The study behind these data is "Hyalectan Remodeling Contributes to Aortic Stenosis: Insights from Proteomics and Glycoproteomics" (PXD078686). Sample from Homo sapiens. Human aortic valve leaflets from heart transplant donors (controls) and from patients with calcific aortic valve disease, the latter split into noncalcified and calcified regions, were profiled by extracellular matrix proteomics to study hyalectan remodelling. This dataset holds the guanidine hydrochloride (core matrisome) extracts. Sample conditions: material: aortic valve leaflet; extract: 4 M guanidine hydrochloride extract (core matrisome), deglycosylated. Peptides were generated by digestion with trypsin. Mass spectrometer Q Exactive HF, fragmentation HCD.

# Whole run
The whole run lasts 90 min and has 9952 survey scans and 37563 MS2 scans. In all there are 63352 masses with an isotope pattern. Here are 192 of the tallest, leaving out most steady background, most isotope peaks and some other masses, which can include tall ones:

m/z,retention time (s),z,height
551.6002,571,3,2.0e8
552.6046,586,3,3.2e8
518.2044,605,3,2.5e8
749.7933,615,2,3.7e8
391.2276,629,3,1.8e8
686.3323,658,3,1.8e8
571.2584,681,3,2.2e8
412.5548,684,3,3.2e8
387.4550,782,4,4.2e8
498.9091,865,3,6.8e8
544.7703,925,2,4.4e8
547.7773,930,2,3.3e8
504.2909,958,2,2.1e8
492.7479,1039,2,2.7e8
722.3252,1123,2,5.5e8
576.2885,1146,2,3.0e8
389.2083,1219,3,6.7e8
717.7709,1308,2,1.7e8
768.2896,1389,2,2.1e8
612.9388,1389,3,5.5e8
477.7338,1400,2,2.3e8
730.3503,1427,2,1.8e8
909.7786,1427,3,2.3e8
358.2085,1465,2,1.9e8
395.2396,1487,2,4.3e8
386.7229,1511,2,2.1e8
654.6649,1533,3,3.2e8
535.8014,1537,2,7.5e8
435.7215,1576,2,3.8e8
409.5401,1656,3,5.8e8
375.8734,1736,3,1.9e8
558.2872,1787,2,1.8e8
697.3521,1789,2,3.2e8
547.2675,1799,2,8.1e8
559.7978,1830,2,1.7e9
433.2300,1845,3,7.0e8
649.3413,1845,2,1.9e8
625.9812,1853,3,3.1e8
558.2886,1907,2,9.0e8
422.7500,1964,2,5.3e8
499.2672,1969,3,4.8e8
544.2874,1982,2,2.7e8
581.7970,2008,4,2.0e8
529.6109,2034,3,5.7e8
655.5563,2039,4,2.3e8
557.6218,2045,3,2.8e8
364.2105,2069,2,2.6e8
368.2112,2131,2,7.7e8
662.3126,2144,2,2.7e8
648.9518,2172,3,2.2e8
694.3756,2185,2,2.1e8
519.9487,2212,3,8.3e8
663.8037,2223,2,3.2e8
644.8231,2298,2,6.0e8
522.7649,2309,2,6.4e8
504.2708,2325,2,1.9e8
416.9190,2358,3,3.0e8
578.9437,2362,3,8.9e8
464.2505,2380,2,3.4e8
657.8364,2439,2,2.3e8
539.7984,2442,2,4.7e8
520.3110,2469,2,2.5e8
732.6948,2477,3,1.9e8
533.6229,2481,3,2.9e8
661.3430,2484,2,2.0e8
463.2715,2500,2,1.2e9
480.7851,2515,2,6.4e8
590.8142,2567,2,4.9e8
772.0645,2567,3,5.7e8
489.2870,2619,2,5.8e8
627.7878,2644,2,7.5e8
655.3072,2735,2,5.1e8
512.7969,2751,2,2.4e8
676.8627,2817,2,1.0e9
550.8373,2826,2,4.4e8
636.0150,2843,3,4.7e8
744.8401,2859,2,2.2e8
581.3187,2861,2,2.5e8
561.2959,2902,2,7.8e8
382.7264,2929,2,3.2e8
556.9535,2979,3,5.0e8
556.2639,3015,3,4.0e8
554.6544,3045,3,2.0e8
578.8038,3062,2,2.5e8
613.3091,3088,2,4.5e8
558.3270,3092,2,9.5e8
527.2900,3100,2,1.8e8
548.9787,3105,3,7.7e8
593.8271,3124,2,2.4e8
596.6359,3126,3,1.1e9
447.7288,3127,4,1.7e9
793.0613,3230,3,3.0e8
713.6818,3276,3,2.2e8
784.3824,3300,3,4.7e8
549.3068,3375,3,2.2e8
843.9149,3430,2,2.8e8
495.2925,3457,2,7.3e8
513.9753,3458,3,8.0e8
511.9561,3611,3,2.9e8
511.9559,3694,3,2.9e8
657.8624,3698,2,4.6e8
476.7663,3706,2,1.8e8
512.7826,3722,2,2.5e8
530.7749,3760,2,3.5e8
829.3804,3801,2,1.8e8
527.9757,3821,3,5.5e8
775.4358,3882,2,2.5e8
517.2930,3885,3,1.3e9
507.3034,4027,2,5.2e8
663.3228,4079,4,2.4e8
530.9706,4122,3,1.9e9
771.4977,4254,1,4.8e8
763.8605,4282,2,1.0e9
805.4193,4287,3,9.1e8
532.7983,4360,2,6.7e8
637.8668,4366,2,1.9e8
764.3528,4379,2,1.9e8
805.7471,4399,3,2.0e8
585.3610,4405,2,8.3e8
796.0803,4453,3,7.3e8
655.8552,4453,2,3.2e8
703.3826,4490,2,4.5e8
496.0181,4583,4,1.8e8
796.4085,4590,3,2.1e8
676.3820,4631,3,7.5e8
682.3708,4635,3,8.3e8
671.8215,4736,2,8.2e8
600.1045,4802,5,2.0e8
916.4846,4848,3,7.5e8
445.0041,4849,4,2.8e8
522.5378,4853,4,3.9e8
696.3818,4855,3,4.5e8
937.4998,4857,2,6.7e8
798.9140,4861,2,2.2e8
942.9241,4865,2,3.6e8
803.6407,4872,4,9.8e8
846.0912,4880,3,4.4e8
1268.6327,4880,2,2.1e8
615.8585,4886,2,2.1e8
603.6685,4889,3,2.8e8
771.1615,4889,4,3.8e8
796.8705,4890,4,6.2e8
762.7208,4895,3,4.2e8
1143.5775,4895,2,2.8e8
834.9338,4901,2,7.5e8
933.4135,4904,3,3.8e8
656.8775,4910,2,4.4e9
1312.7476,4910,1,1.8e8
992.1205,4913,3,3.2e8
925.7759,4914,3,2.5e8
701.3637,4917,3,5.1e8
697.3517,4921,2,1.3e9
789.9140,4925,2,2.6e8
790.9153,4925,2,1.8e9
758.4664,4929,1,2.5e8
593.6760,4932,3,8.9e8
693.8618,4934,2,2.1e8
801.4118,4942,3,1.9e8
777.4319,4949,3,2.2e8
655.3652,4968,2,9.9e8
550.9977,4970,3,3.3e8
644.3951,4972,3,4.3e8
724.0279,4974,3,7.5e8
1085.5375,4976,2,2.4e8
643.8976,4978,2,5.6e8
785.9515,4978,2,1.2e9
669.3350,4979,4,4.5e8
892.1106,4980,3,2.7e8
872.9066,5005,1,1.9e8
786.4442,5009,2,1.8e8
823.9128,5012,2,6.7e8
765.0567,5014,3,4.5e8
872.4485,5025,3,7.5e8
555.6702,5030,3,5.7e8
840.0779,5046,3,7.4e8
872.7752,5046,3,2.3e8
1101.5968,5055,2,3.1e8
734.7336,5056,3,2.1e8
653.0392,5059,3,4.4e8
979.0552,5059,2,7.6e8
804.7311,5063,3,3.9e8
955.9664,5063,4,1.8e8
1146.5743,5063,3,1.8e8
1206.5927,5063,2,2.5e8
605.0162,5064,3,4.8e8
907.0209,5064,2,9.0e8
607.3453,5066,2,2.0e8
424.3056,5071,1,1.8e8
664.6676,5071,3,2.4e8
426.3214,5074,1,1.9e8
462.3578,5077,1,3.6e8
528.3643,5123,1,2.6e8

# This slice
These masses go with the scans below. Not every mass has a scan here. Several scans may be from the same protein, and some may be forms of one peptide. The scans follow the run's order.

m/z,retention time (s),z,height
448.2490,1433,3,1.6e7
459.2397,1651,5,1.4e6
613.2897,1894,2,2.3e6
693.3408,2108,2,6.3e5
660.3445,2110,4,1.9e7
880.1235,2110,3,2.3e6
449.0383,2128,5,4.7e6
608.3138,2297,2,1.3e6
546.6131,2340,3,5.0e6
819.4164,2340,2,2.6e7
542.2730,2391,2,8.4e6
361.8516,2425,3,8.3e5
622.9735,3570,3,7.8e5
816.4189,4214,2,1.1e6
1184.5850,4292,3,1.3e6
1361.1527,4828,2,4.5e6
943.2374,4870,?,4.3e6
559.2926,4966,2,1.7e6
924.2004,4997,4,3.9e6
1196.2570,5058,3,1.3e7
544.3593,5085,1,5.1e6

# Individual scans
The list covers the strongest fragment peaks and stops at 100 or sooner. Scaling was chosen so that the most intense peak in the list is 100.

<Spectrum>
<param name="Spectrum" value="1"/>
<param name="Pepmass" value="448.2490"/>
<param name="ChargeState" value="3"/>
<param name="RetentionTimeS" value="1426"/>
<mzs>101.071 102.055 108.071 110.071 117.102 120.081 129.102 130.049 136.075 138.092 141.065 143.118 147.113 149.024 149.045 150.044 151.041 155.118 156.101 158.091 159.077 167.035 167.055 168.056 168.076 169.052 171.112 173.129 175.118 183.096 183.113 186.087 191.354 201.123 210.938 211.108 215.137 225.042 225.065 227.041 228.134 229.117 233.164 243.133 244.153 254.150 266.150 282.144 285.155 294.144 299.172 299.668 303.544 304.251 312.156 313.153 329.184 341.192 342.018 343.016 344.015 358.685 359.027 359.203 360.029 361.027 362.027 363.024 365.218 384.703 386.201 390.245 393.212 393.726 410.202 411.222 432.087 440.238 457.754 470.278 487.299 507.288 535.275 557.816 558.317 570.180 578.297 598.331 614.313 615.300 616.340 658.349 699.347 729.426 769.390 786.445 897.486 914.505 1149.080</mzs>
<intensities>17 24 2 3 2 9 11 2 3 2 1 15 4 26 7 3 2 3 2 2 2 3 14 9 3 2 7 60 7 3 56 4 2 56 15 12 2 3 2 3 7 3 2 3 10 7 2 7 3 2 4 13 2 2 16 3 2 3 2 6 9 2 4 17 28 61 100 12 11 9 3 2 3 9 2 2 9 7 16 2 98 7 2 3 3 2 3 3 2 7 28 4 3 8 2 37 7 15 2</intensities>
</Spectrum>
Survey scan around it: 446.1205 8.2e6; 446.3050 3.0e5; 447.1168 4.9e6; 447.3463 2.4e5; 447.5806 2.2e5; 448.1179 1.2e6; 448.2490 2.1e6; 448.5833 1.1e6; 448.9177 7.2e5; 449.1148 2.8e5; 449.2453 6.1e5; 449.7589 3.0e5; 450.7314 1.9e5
Possible sequences:
- EVTVQGLEPSRK	99%
Source protein: Tenascin-X (TNXB, P22105)
What each peak is:
imm. Q 101.07
a_1 102.06
y_1-H2O 129.10
y_1 147.11
a_2 201.12
b_2-H2O 211.11
b_2 229.12
y_4^2 244.15
internal VQG 285.16
internal QGL 299.17
y_5-H2O^2 299.67
b_3-H2O 312.16
internal TVQ 329.18
internal PSR 341.19
y_6^2 365.22
internal TVQG 386.20
y_3 390.25
y_7^2 393.73
b_4-H2O 411.22
y_8^2 457.75
y_4 487.30
y_9^2 507.29
y_10^2 557.82
y_10^2+i 558.32
y_5-H2O 598.33
b_6 614.31
y_5 616.34
y_6 729.43
y_7 786.45
y_8-NH3 897.49
y_8 914.51

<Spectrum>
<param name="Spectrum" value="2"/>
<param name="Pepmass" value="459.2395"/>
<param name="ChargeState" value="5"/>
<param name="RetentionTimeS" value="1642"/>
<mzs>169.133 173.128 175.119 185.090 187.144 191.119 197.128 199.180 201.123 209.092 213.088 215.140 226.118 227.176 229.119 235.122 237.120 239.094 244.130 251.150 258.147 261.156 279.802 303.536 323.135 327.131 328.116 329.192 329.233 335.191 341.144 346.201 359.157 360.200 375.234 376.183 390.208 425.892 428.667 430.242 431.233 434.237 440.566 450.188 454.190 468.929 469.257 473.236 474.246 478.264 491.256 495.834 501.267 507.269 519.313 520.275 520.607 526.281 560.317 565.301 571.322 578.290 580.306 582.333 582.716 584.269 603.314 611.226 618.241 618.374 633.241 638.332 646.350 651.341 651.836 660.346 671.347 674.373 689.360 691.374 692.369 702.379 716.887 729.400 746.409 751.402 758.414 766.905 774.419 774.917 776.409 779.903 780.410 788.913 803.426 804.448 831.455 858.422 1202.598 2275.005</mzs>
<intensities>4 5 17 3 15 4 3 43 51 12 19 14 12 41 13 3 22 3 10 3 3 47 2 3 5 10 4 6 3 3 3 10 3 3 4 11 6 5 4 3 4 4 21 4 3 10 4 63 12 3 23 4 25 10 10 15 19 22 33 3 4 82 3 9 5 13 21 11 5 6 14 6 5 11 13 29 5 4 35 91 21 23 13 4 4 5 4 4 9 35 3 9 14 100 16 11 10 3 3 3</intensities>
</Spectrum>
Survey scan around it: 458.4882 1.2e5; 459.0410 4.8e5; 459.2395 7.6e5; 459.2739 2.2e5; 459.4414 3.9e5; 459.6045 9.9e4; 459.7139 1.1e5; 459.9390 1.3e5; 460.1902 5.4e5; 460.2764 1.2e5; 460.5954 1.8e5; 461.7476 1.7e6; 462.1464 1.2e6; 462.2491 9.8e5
Possible sequences:
- ATRVPGHEDRVTISGLEPDNK picked at isotope +1	99%
Source protein: Tenascin-X (TNXB, P22105)
What each peak is:
y_4^2 237.12
y_2-NH3 244.13
internal ISG 258.15
y_2 261.16
internal PDN 327.13
b_3 329.19
y_3-NH3 359.16
b_7^2 360.20
y_3 376.18
b_12^3 440.57
y_4 473.24
b_13^3 478.26
b_14^3 507.27
b_15^3 526.28
b_6-NH3 565.30
y_11-NH3^2 578.29
b_6 582.33
y_5-H2O 584.27
b_12-H2O^2 651.34
b_12-NH3^2 651.84
b_12^2 660.35
b_13^2 716.89
b_14-H2O^2 751.40
b_15-H2O^2 779.90
b_15-NH3^2 780.41
b_15^2 788.91

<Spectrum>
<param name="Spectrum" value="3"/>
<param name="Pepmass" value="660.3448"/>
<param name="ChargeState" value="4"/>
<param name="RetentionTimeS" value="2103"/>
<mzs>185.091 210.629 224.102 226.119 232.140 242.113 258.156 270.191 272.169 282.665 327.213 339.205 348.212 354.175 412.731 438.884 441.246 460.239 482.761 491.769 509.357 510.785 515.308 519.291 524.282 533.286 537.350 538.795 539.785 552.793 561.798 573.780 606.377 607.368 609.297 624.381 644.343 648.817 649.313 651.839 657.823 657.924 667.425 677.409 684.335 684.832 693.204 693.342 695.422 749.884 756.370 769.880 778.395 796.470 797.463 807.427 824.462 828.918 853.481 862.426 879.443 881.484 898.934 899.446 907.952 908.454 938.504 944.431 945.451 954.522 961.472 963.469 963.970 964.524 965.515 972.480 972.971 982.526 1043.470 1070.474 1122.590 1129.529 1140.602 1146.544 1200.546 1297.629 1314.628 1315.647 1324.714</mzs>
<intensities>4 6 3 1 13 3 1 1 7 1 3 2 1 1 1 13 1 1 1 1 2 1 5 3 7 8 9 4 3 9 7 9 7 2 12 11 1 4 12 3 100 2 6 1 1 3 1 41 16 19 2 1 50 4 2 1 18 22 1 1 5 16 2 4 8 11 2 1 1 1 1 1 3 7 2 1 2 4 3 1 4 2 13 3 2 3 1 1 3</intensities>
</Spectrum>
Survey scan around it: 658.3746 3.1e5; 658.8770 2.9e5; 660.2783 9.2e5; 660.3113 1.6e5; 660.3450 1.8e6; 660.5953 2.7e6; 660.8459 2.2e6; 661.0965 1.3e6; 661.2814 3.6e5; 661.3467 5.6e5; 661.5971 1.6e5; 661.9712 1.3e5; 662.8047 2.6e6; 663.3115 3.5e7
Possible sequences:
- RLGPLSAEGTTGLAPAGQTSEESRPR	99%
Source protein: Tenascin-X (TNXB, P22105) (or a close relative)
What each peak is:
internal PAG 226.12
y_4^2 258.16
b_2 270.19
y_2 272.17
b_3 327.21
b_7-H2O^2 339.21
b_7^2 348.21
internal PAGQ 354.18
b_8^2 412.73
y_12^3 438.88
b_9^2 441.25
b_10-H2O^2 482.76
b_10^2 491.77
a_5 509.36
y_4 515.31
b_11-H2O^2 533.29
b_5 537.35
b_12-H2O^2 561.80
y_10^2 573.78
b_6-H2O 606.38
y_11^2 609.30
b_6 624.38
y_5 644.34
y_12-H2O^2 648.82
y_12-NH3^2 649.31
y_12^2 657.82
a_7 667.43
b_7-H2O 677.41
y_13-H2O^2 684.34
y_13-NH3^2 684.83
y_13^2 693.34
b_7 695.42
y_14^2 749.88
y_6-NH3 756.37
y_15-NH3^2 769.88
y_15^2 778.40
a_8 796.47
b_8-NH3 807.43
b_8 824.46
y_16^2 828.92
y_17^2 879.44
b_9 881.48
y_18-NH3^2 899.45
y_18^2 907.95
y_18^2+i 908.45
y_8-NH3 944.43
y_8 961.47
y_19-H2O^2 963.47
y_19-NH3^2 963.97
b_10-H2O 964.52
b_10-NH3 965.52
y_19^2 972.48
b_10 982.53
b_12-H2O 1122.59
y_10-NH3 1129.53
b_12 1140.60
y_10 1146.54
y_11-NH3 1200.55
y_12 1314.63
b_14 1324.71

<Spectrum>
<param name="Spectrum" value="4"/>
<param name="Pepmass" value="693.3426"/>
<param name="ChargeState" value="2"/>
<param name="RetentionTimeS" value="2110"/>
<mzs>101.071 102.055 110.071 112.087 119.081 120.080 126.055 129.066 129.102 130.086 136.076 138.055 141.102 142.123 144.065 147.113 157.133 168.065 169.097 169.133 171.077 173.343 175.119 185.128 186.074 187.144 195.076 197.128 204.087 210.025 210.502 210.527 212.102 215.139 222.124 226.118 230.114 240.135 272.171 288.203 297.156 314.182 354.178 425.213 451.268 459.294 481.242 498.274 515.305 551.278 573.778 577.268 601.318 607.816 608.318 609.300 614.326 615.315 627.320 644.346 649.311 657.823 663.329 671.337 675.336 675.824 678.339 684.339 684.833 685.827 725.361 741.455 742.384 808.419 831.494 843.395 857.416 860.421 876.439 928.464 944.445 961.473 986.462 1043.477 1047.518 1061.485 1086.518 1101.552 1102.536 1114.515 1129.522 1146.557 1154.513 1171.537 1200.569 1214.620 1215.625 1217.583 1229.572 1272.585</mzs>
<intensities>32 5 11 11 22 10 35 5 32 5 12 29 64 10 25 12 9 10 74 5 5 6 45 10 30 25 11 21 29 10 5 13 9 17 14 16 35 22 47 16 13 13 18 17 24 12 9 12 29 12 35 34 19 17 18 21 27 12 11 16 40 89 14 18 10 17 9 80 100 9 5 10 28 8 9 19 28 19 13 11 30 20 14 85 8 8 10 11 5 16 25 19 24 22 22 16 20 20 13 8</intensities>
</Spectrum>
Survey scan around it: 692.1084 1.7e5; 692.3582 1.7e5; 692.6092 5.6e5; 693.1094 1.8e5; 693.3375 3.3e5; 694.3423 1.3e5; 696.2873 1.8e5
Relative to scan 3, this peptide measures about 1252.68 Da lighter. The two peak together, so the shorter may have broken off the longer in the ion source. Shared peaks include scan 3's y_2, y_4, y_5, y_8, y_10, y_10^2, y_11^2 and y_12^2.
Possible sequences:
- APAGQTSEESRPR	99%
Source protein: Tenascin-X (TNXB, P22105) (or a close relative)
What each peak is:
imm. Q 101.07
imm. E 102.06
imm. R-NH3 112.09
internal AG 129.07
a_2 141.10
b_2 169.10
y_1 175.12
internal QT-H2O 212.10
b_3-H2O 222.12
internal PAG 226.12
internal QT 230.11
b_3 240.14
y_2 272.17
b_4 297.16
internal PAGQ 354.18
b_5 425.21
y_8^2 481.24
y_4-NH3 498.27
y_4 515.31
y_10^2 573.78
y_11^2 609.30
y_5-NH3 627.32
y_5 644.35
y_12-NH3^2 649.31
y_12^2 657.82
p-H2O^2 684.34
p-NH3^2 684.83
y_7-NH3 843.40
y_7 860.42
y_8-NH3 944.45
y_8 961.47
a_11 1086.52
b_11 1114.52
y_10-NH3 1129.52
y_10 1146.56
y_11-NH3 1200.57
y_11 1217.58

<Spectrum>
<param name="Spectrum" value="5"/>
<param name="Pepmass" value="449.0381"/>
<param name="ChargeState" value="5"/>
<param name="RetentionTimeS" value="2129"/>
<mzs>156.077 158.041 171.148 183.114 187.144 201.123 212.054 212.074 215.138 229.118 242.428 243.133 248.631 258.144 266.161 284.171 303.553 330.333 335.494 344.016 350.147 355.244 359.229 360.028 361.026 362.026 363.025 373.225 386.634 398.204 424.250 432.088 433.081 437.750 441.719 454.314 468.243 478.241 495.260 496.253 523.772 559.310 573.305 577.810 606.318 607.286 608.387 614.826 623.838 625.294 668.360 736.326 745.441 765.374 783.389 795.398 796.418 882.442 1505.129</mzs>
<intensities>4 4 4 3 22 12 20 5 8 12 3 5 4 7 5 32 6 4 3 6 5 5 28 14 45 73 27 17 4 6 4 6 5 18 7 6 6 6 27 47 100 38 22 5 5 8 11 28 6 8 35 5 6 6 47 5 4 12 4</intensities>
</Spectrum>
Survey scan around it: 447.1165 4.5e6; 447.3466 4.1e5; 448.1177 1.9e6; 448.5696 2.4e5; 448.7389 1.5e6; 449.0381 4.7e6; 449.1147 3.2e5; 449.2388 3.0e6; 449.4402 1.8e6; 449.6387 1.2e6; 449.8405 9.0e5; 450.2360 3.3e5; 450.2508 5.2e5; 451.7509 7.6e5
Possible sequences:
- VVRVPGHEDGVTISGLEPDHK	99%
Source protein: Tenascin-X (TNXB, P22105)
What each peak is:
a_2 171.15
internal VT-H2O 183.11
internal TI-CO 187.14
internal VT 201.12
internal TI 215.14
internal LE 243.13
y_4^2 248.63
internal GVT 258.14
y_2-H2O 266.16
y_2 284.17
internal PDH 350.15
b_3 355.24
b_7^2 373.23
y_7^2 398.20
b_8^2 437.75
y_8^2 441.72
b_4 454.31
y_4-H2O 478.24
b_9^2 495.26
y_4 496.25
b_10^2 523.77
b_11^2 573.31
y_5-H2O 607.29
b_6 608.39
b_12-H2O^2 614.83
b_12^2 623.84
y_5 625.29
b_7 745.44
y_7 795.40
y_8 882.44

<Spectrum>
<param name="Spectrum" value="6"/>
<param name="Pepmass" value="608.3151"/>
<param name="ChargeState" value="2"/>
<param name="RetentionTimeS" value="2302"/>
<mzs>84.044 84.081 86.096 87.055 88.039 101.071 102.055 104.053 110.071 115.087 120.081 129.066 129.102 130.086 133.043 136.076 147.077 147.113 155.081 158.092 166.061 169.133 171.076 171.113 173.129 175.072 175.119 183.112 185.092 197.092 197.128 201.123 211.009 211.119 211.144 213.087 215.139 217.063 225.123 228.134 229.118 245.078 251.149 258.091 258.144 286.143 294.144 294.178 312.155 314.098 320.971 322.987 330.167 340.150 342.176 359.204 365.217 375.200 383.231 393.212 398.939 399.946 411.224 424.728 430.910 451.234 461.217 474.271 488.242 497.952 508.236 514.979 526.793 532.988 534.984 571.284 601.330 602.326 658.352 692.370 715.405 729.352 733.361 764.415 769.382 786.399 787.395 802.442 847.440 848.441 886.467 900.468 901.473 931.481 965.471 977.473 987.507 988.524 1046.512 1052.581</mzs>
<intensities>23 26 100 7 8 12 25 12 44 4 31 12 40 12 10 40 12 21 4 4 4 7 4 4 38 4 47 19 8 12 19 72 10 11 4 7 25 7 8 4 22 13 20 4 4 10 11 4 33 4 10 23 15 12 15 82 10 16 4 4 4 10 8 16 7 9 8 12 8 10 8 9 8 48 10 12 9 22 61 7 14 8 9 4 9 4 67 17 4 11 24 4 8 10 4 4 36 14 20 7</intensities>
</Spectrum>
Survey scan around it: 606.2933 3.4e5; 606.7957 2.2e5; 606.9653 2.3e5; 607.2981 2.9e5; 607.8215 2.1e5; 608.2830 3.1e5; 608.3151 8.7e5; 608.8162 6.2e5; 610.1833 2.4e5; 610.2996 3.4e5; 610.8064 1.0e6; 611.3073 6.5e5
Possible sequences:
- EVTVQ(deam)GLEPSR	99%
Source protein: Tenascin-X (TNXB, P22105)
What each peak is:
imm. E-H2O 84.04
imm. L/I 86.10
a_1 102.06
y_1-NH3 158.09
y_1 175.12
a_2 201.12
b_2 229.12
b_3-H2O 312.16
b_3 330.17
y_3-NH3 342.18
y_3 359.20
b_4-H2O 411.22
y_4 488.24
y_5 601.33
y_6 658.35
y_7-H2O 769.38
y_7 787.40
y_8 886.47
y_9 987.51

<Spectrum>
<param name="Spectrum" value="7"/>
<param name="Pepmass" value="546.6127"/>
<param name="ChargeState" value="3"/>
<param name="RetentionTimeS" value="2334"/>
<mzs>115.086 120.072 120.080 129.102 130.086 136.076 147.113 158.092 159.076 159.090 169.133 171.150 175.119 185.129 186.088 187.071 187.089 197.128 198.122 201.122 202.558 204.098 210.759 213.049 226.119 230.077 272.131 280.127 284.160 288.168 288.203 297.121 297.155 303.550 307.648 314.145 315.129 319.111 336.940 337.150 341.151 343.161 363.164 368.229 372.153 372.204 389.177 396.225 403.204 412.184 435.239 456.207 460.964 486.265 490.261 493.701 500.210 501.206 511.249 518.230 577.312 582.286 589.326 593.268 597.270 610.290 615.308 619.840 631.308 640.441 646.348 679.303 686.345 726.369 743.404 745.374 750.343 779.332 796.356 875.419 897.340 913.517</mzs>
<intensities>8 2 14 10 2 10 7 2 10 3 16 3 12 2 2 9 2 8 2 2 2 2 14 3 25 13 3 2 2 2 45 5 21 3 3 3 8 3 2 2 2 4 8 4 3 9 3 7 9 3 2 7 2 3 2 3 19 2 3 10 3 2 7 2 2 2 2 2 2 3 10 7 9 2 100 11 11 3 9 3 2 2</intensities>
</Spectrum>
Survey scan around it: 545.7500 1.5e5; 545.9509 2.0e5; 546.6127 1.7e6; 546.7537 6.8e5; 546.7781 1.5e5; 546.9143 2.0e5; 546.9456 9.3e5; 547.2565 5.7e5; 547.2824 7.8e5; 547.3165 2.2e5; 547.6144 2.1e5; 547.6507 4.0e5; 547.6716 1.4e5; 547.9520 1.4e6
Possible sequences:
- DAQGQPQAVPVSGDLR	99%
Source protein: Tenascin-X (TNXB, P22105)
What each peak is:
y_1-NH3 158.09
a_2 159.08
internal VP-CO 169.13
y_1 175.12
internal QG 186.09
b_2 187.07
internal VP 197.13
internal QP-CO 198.12
internal QP 226.12
internal PVS 284.16
y_2 288.20
b_3-H2O 297.12
internal PQA 297.16
internal QGQ 314.15
b_3 315.13
b_4 372.15
y_7^2 372.20
internal PQAV 396.23
internal PVSGD 456.21
b_5 500.21
y_6 646.35
y_7 743.40
b_8-NH3 779.33
b_8 796.36
y_9 913.52

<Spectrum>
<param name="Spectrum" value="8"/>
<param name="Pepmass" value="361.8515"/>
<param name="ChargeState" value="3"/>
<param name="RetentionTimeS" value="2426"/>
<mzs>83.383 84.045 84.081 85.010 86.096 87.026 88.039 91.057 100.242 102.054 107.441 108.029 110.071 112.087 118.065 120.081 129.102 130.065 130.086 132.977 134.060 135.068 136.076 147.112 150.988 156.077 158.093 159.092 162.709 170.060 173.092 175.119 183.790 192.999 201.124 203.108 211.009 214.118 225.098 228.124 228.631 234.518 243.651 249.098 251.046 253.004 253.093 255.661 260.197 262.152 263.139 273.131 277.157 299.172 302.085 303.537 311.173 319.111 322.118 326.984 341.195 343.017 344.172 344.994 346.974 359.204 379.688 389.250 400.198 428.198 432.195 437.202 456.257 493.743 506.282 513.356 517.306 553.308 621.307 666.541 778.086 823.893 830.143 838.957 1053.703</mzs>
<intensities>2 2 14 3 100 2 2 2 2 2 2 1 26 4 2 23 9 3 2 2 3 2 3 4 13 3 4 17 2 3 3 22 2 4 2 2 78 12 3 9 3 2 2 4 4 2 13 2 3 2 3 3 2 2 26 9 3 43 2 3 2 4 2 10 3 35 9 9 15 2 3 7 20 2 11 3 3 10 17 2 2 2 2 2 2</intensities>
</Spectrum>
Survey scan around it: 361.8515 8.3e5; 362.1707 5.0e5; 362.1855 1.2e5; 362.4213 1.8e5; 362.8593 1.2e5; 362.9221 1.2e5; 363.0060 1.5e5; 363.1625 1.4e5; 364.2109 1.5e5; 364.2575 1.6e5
Possible sequences:
- VNWMPPPSR	99%
Source protein: Tenascin-X (TNXB, P22105) (or a close relative)
What each peak is:
imm. R-NH3 112.09
y_1-NH3 158.09
imm. W 159.09
y_1 175.12
b_2 214.12
y_4^2 228.63
y_2 262.15
y_5^2 277.16
y_3-H2O 341.20
y_3 359.20
b_3 400.20
y_4 456.26
y_5 553.31

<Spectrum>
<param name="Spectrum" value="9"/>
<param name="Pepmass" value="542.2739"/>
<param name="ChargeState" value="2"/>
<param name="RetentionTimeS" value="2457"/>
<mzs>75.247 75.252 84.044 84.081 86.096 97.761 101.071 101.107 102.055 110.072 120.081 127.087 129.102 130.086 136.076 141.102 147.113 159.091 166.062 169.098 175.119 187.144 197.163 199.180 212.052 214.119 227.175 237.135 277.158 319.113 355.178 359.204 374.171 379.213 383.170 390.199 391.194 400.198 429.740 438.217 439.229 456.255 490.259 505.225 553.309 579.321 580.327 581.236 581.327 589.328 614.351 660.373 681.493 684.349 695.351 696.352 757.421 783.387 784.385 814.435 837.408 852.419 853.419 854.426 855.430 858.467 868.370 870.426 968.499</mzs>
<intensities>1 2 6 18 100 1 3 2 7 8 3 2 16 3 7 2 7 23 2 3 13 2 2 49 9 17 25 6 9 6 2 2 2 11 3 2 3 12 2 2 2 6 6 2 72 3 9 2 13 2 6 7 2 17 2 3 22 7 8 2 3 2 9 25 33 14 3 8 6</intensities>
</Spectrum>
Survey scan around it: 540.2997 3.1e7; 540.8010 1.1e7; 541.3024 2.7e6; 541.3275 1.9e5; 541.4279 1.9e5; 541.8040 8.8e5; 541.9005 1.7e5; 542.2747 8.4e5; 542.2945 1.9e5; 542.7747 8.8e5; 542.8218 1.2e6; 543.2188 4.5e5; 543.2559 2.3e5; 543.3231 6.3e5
Same neutral mass as scan 8, in a different charge state. Shared peaks include that scan's b_2, b_3, y_1, y_3, y_4, y_5 and y_5^2.
Possible sequences:
- VNWMPPPSR	99%
Source protein: Tenascin-X (TNXB, P22105) (or a close relative)
What each peak is:
imm. W 159.09
y_1 175.12
b_2 214.12
y_5^2 277.16
y_3 359.20
b_3-NH3 383.17
b_3 400.20
y_4-NH3 439.23
y_4 456.26
y_5 553.31
y_6 684.35
y_7-H2O 852.42
y_7 870.43
Another precursor seems to contribute: LITPAVVSER (2+, m/z 542.82): b_2 227.18, y_3 391.19, y_4 490.26, y_5 589.33, y_7 757.42, y_8 858.47

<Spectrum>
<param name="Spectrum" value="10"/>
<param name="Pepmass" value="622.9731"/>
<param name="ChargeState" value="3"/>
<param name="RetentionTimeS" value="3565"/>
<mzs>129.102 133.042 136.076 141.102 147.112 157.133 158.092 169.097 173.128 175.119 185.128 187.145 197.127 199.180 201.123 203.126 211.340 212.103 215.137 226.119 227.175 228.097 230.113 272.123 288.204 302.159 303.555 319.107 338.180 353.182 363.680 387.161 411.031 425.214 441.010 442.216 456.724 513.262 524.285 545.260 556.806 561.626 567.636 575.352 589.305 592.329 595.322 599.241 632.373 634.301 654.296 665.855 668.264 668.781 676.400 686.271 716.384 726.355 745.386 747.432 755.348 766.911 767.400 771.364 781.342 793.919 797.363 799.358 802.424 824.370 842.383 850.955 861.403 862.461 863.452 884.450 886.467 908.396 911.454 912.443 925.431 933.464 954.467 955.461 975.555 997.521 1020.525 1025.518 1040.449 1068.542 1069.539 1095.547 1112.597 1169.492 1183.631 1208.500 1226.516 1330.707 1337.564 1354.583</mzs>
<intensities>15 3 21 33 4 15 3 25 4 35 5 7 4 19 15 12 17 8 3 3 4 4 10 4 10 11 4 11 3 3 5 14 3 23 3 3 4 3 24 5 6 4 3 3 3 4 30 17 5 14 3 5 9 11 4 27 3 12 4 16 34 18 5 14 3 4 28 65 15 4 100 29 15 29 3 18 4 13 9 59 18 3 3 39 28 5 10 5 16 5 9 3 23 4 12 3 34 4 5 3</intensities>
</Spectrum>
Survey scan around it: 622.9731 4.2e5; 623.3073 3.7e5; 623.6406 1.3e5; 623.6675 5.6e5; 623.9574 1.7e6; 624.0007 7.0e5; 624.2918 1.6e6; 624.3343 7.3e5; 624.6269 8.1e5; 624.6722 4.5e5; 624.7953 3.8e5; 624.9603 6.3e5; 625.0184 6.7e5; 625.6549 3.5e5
Possible sequences:
- DRDPN(deam)SLLISC(cam)AVSYR	98%
Source protein: Tenascin-X (TNXB, P22105)
What each peak is:
imm. C(cam) 133.04
imm. Y 136.08
y_1-NH3 158.09
internal SL-CO 173.13
y_1 175.12
internal LL-CO 199.18
internal SL 201.12
internal LL 227.18
internal SC(cam)A 319.11
y_2 338.18
b_3 387.16
y_3 425.21
b_8^2 456.72
b_9^2 513.26
y_4 524.29
y_5 595.32
b_5 599.24
b_6-H2O 668.26
b_6 686.27
y_6 755.35
a_7 771.36
b_7-H2O 781.34
b_7 799.36
y_7-H2O 824.37
y_7 842.38
a_8 884.45
b_8 912.44
y_8 955.46
b_9 1025.52
y_9 1068.54
b_10-NH3 1095.55

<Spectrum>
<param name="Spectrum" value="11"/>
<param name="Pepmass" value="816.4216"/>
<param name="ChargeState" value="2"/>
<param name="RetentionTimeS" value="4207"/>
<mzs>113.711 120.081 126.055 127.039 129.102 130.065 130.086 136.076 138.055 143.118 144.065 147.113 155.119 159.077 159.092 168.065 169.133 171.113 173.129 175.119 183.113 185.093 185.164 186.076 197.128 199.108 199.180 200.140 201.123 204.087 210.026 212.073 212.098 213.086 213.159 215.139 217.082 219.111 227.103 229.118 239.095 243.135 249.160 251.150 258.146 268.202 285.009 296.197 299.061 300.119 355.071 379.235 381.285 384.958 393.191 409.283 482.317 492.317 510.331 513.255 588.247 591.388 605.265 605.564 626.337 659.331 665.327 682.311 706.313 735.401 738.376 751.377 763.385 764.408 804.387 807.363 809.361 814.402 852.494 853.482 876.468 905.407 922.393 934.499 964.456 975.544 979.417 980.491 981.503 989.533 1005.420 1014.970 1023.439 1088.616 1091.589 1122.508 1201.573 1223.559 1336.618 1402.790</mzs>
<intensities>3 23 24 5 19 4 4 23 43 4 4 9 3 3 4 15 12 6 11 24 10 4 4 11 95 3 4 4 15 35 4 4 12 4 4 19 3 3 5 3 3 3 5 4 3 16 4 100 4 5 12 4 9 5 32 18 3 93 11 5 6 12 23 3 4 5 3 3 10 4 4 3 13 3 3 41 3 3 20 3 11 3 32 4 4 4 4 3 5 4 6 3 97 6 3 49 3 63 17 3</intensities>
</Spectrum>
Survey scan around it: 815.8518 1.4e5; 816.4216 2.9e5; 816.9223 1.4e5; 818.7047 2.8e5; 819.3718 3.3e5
Possible sequences:
- (+26)-LGVLTVTDTTPDSMR	90%
Source protein: Tenascin-X (TNXB, P22105) (or a close relative)
What each peak is:
a_2 169.13
internal TP-CO 171.11
internal TV-CO 173.13
y_1 175.12
internal TV-H2O 183.11
internal PD-CO 185.09
internal VL-CO 185.16
b_2 197.13
internal TP 199.11
internal TV 201.12
internal PD 213.09
internal VL 213.16
internal LT 215.14
internal TD 217.08
a_3 268.20
b_3 296.20
internal PDS 300.12
a_4 381.29
y_3 393.19
b_4 409.28
b_5-H2O 492.32
b_5 510.33
y_5-NH3 588.25
b_6-H2O 591.39
y_5 605.27
y_6 706.31
y_7 807.36
y_8 922.39
y_9-H2O 1005.42
y_9 1023.44
y_10 1122.51
y_11 1223.56

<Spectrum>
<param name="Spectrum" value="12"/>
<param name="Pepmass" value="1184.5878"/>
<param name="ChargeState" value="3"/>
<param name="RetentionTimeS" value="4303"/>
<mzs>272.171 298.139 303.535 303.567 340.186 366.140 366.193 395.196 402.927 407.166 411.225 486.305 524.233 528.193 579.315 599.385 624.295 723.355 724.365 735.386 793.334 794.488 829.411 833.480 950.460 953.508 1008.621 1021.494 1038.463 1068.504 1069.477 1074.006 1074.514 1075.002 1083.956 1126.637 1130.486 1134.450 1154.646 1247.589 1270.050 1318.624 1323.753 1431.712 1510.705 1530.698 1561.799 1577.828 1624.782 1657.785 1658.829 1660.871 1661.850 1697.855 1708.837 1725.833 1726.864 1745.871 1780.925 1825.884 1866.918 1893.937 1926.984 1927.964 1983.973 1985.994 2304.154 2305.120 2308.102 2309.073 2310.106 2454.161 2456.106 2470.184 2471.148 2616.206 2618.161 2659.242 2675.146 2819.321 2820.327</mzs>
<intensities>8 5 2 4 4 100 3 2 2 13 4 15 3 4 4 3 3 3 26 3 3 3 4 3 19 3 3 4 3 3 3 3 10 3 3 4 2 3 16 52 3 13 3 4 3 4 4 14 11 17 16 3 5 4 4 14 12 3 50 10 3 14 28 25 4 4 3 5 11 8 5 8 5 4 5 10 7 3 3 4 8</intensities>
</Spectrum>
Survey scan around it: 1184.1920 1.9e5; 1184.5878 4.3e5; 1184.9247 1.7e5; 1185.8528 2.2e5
Possible sequences:
- RLGPVSALGMTAPEEDTPAPELAPEAPEPPEEPR picked at isotope +1	90%
Source protein: Tenascin-X (TNXB, P22105)
What each peak is:
y_2 272.17
internal APE 298.14
internal PEL 340.19
internal APEL 411.23
internal PEAPE 524.23
internal PAPELA 579.32
y_11^2 624.30
y_6 724.37
b_8 794.49
y_15^2 829.41
y_8 950.46
y_9 1021.49
a_12 1126.64
b_12 1154.65
y_11 1247.59
y_12 1318.62
y_13 1431.71
b_16 1624.78
y_15 1657.79
y_33^2 1697.86
b_17-NH3 1708.84
b_17 1725.83
y_17 1825.88
b_19 1893.94
b_23 2304.15

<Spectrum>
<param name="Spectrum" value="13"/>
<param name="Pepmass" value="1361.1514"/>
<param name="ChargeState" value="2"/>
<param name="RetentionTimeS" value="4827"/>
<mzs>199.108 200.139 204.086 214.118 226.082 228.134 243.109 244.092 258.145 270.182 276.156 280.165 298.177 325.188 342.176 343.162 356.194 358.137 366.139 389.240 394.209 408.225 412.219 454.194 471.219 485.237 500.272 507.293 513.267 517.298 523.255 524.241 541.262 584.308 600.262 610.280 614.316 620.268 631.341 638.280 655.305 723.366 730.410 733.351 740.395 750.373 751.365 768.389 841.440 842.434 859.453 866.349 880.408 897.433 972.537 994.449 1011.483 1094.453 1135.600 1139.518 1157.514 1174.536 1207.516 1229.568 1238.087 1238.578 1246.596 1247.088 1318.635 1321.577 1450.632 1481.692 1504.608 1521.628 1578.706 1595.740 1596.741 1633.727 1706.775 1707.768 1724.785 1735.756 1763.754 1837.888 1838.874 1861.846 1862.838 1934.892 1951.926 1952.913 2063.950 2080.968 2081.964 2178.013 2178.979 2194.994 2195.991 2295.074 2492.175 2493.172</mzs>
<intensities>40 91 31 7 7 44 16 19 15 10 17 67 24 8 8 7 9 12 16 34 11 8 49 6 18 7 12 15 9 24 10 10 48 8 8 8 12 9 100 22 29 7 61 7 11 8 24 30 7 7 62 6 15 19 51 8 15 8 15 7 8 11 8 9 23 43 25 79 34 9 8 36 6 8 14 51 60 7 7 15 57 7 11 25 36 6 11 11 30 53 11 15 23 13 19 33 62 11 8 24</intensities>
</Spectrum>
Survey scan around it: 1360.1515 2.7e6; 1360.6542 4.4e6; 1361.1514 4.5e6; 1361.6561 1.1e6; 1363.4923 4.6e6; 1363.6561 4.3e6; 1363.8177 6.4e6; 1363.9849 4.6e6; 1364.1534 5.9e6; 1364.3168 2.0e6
Possible sequences: no peptide assigned

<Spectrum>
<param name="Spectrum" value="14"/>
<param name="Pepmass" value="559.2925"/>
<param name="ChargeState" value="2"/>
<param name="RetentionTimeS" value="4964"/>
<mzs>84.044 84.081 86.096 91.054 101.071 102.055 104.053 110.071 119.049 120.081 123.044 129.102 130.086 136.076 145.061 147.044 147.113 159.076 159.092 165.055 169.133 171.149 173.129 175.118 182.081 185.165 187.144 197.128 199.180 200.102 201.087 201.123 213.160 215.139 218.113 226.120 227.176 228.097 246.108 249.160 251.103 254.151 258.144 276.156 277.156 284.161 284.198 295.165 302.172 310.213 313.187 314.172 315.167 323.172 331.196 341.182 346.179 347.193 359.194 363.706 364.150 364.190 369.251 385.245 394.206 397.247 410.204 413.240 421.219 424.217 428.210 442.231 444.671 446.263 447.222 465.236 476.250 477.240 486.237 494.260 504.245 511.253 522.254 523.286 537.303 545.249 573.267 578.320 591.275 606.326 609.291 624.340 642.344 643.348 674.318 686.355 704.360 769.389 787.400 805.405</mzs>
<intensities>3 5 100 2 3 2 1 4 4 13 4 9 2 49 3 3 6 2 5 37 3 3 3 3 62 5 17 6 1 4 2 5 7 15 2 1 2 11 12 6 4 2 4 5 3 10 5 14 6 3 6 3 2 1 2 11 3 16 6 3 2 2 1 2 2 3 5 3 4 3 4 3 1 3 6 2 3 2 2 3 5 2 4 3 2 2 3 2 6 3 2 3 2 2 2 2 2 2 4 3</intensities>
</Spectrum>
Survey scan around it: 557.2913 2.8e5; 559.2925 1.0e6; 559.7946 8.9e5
Possible sequences:
- SGTLYSLTLY	99%
Source protein: Tenascin-X (TNXB, P22105) (or a close relative)
What each peak is:
imm. L/I 86.10
imm. Y 136.08
b_2 145.06
internal GT 159.08
internal SL-CO 173.13
y_1 182.08
internal TL-CO 187.14
internal TL-H2O 197.13
internal SL 201.12
internal TL 215.14
a_3 218.11
b_3-H2O 228.10
b_3 246.11
internal YS 251.10
y_2-H2O 277.16
internal SLT-H2O 284.16
y_2 295.17
internal SLT 302.17
a_4 331.20
b_4-H2O 341.18
b_4 359.19
internal TLYS 465.24
a_5 494.26
b_5-H2O 504.25
b_5 522.25
y_5-H2O 578.32
b_6-H2O 591.28
b_6 609.29
b_7-H2O 704.36
b_8-H2O 805.41

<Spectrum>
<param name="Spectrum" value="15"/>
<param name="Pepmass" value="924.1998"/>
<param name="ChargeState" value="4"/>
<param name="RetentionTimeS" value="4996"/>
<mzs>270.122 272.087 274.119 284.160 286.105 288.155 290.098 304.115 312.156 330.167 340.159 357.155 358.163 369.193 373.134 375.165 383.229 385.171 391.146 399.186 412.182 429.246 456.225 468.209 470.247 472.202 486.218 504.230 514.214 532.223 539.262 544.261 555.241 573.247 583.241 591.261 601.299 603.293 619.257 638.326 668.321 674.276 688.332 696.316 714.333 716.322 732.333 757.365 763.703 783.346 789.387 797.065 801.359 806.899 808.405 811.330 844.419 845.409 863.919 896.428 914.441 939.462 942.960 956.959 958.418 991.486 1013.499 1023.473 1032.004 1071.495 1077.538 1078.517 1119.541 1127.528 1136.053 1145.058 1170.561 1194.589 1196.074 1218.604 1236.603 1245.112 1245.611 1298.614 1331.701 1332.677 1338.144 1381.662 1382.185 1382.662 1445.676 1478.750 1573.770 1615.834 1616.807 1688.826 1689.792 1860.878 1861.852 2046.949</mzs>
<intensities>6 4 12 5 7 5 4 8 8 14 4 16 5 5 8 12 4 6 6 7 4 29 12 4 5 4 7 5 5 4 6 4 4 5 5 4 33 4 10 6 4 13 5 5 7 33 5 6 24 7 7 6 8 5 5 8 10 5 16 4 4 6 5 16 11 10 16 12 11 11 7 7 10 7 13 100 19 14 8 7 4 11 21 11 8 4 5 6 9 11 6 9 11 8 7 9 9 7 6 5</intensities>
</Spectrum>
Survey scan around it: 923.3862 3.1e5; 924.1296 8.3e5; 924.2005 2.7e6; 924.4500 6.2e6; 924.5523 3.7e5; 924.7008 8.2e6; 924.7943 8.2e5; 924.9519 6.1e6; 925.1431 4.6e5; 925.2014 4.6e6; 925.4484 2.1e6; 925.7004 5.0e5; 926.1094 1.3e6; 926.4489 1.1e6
Possible sequences:
- DITSDSLSLSWTVPEGQFDHFLVQFKN(deam)GDGQPK	99%
Source protein: Tenascin-X (TNXB, P22105)
What each peak is:
internal SDS-H2O 272.09
internal SW 274.12
internal TSD-H2O 286.11
internal SLS 288.16
internal SDS 290.10
internal TSD 304.12
b_3-H2O 312.16
b_3 330.17
internal SWT-H2O 357.16
internal SWT 375.17
internal TSDS 391.15
b_4-H2O 399.19
internal PEGQ 412.18
y_4 429.25
a_5 504.23
b_5-H2O 514.21
b_5 532.22
a_6 591.26
y_6 601.30
b_6 619.26
internal PEGQFD 674.28
y_18^3 688.33
b_7-H2O 714.33
y_7 716.32
b_7 732.33
y_20^3 763.70
b_8-H2O 801.36
y_14^2 808.41
y_8 844.42
b_9-H2O 914.44
y_16^2 939.46
y_9 991.49
y_18-NH3^2 1023.47
y_18^2 1032.00
y_10 1119.54
y_20-H2O^2 1136.05
y_20^2 1145.06
y_21^2 1194.59
y_11 1218.60
y_22-NH3^2 1236.60
y_22^2 1245.11
y_22^2+i 1245.61
y_12 1331.70
y_23^2 1338.14
y_24^2 1381.66
y_13 1478.75
y_14 1615.83
b_16 1688.83
y_16-NH3 1860.88

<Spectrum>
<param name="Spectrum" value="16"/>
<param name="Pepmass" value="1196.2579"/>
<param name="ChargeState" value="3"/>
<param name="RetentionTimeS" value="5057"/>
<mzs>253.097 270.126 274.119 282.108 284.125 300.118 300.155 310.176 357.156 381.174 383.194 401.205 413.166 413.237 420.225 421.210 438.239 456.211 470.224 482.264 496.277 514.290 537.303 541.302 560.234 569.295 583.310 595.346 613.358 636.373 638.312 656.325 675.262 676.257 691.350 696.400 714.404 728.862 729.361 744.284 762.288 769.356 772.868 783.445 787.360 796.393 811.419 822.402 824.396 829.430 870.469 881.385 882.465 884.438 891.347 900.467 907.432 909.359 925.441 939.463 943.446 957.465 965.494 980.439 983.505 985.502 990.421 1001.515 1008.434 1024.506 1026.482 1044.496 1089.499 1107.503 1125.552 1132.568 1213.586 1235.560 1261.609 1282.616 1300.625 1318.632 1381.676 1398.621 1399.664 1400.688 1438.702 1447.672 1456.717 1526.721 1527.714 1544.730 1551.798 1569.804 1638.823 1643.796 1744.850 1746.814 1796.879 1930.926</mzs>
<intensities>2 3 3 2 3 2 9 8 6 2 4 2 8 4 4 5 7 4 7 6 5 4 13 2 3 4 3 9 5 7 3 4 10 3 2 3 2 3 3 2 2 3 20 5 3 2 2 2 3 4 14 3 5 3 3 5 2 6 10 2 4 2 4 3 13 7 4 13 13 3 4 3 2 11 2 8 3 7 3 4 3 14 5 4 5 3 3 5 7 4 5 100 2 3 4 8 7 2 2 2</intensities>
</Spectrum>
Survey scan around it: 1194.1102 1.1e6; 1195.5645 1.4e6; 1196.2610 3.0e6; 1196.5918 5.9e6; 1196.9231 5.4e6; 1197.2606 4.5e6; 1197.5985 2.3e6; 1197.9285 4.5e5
Possible sequences:
- LGELTVTDATPDSVGLSWTVPEGEFDSFVVQYK	99%
Source protein: Tenascin-X (TNXB, P22105)
What each peak is:
internal SW 274.12
internal PDS-H2O 282.11
internal PEG 284.13
internal PDS 300.12
b_3 300.16
y_2 310.18
internal VPEG 383.19
internal GELT 401.21
internal PEGE 413.17
b_4 413.24
y_3-H2O 420.23
y_3-NH3 421.21
y_3 438.24
internal PDSVG 456.21
b_5-H2O 496.28
b_5 514.29
y_4 537.30
internal PEGEF 560.23
internal PDSVGL 569.30
b_6-H2O 595.35
b_6 613.36
y_5 636.37
internal PEGEFD 675.26
b_7-H2O 696.40
b_7 714.40
y_13^2 772.87
y_6 783.45
b_8-H2O 811.42
y_14^2 822.40
b_8 829.43
y_7 870.47
b_9-H2O 882.47
b_9 900.47
b_10-H2O 983.51
y_8 985.50
b_10 1001.52
y_9 1132.57
b_12 1213.59
y_10 1261.61
b_13-H2O 1282.62
b_13 1300.63
y_11 1318.63
b_14-H2O 1381.68
b_15-H2O 1438.70
y_12 1447.67
b_15 1456.72
y_13-H2O 1526.72
y_13-NH3 1527.71
y_13 1544.73
b_16-H2O 1551.80
b_16 1569.80
b_17-H2O 1638.82
y_14 1643.80
y_15 1744.85
y_16 1930.93

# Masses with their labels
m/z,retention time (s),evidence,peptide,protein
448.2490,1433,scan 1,EVTVQGLEPSRK,TNXB
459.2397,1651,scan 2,ATRVPGHEDRVTISGLEPDNK picked at isotope +1,TNXB
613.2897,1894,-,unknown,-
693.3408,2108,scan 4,APAGQTSEESRPR,TNXB (or a close relative)
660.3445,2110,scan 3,RLGPLSAEGTTGLAPAGQTSEESRPR,TNXB (or a close relative)
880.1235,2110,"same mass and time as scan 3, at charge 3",RLGPLSAEGTTGLAPAGQTSEESRPR,TNXB (or a close relative)
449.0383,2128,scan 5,VVRVPGHEDGVTISGLEPDHK,TNXB
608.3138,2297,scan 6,EVTVQ(deam)GLEPSR,TNXB
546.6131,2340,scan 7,DAQGQPQAVPVSGDLR,TNXB
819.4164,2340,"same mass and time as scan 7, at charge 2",DAQGQPQAVPVSGDLR,TNXB
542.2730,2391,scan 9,VNWMPPPSR,TNXB (or a close relative)
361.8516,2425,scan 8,VNWMPPPSR,TNXB (or a close relative)
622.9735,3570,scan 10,DRDPN(deam)SLLISC(cam)AVSYR,TNXB
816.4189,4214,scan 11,(+26)-LGVLTVTDTTPDSMR,TNXB (or a close relative)
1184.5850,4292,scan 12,RLGPVSALGMTAPEEDTPAPELAPEAPEPPEEPR picked at isotope +1,TNXB
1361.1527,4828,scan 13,unknown,-
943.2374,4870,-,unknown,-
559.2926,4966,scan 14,SGTLYSLTLY,TNXB (or a close relative)
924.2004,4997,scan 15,DITSDSLSLSWTVPEGQFDHFLVQFKN(deam)GDGQPK,TNXB
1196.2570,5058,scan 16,LGELTVTDATPDSVGLSWTVPEGEFDSFVVQYK,TNXB
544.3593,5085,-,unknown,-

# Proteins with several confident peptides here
- Scans 1, 2, 3, 4, 5, 6, 7, 8, 9, 10, 11, 12, 14, 15 and 16: 14 peptides of Tenascin-X (TNXB, P22105). These scans cover residues 2204-2236, 2346-2366, 2887-2907, 3298-3313, 3358-3390, 3407-3418, 3525-3573, 3632-3657, 3725-3734, 3774-3782 and 4172-4187 of its 4244 residues. 5 of the peptides could also come from a close relative.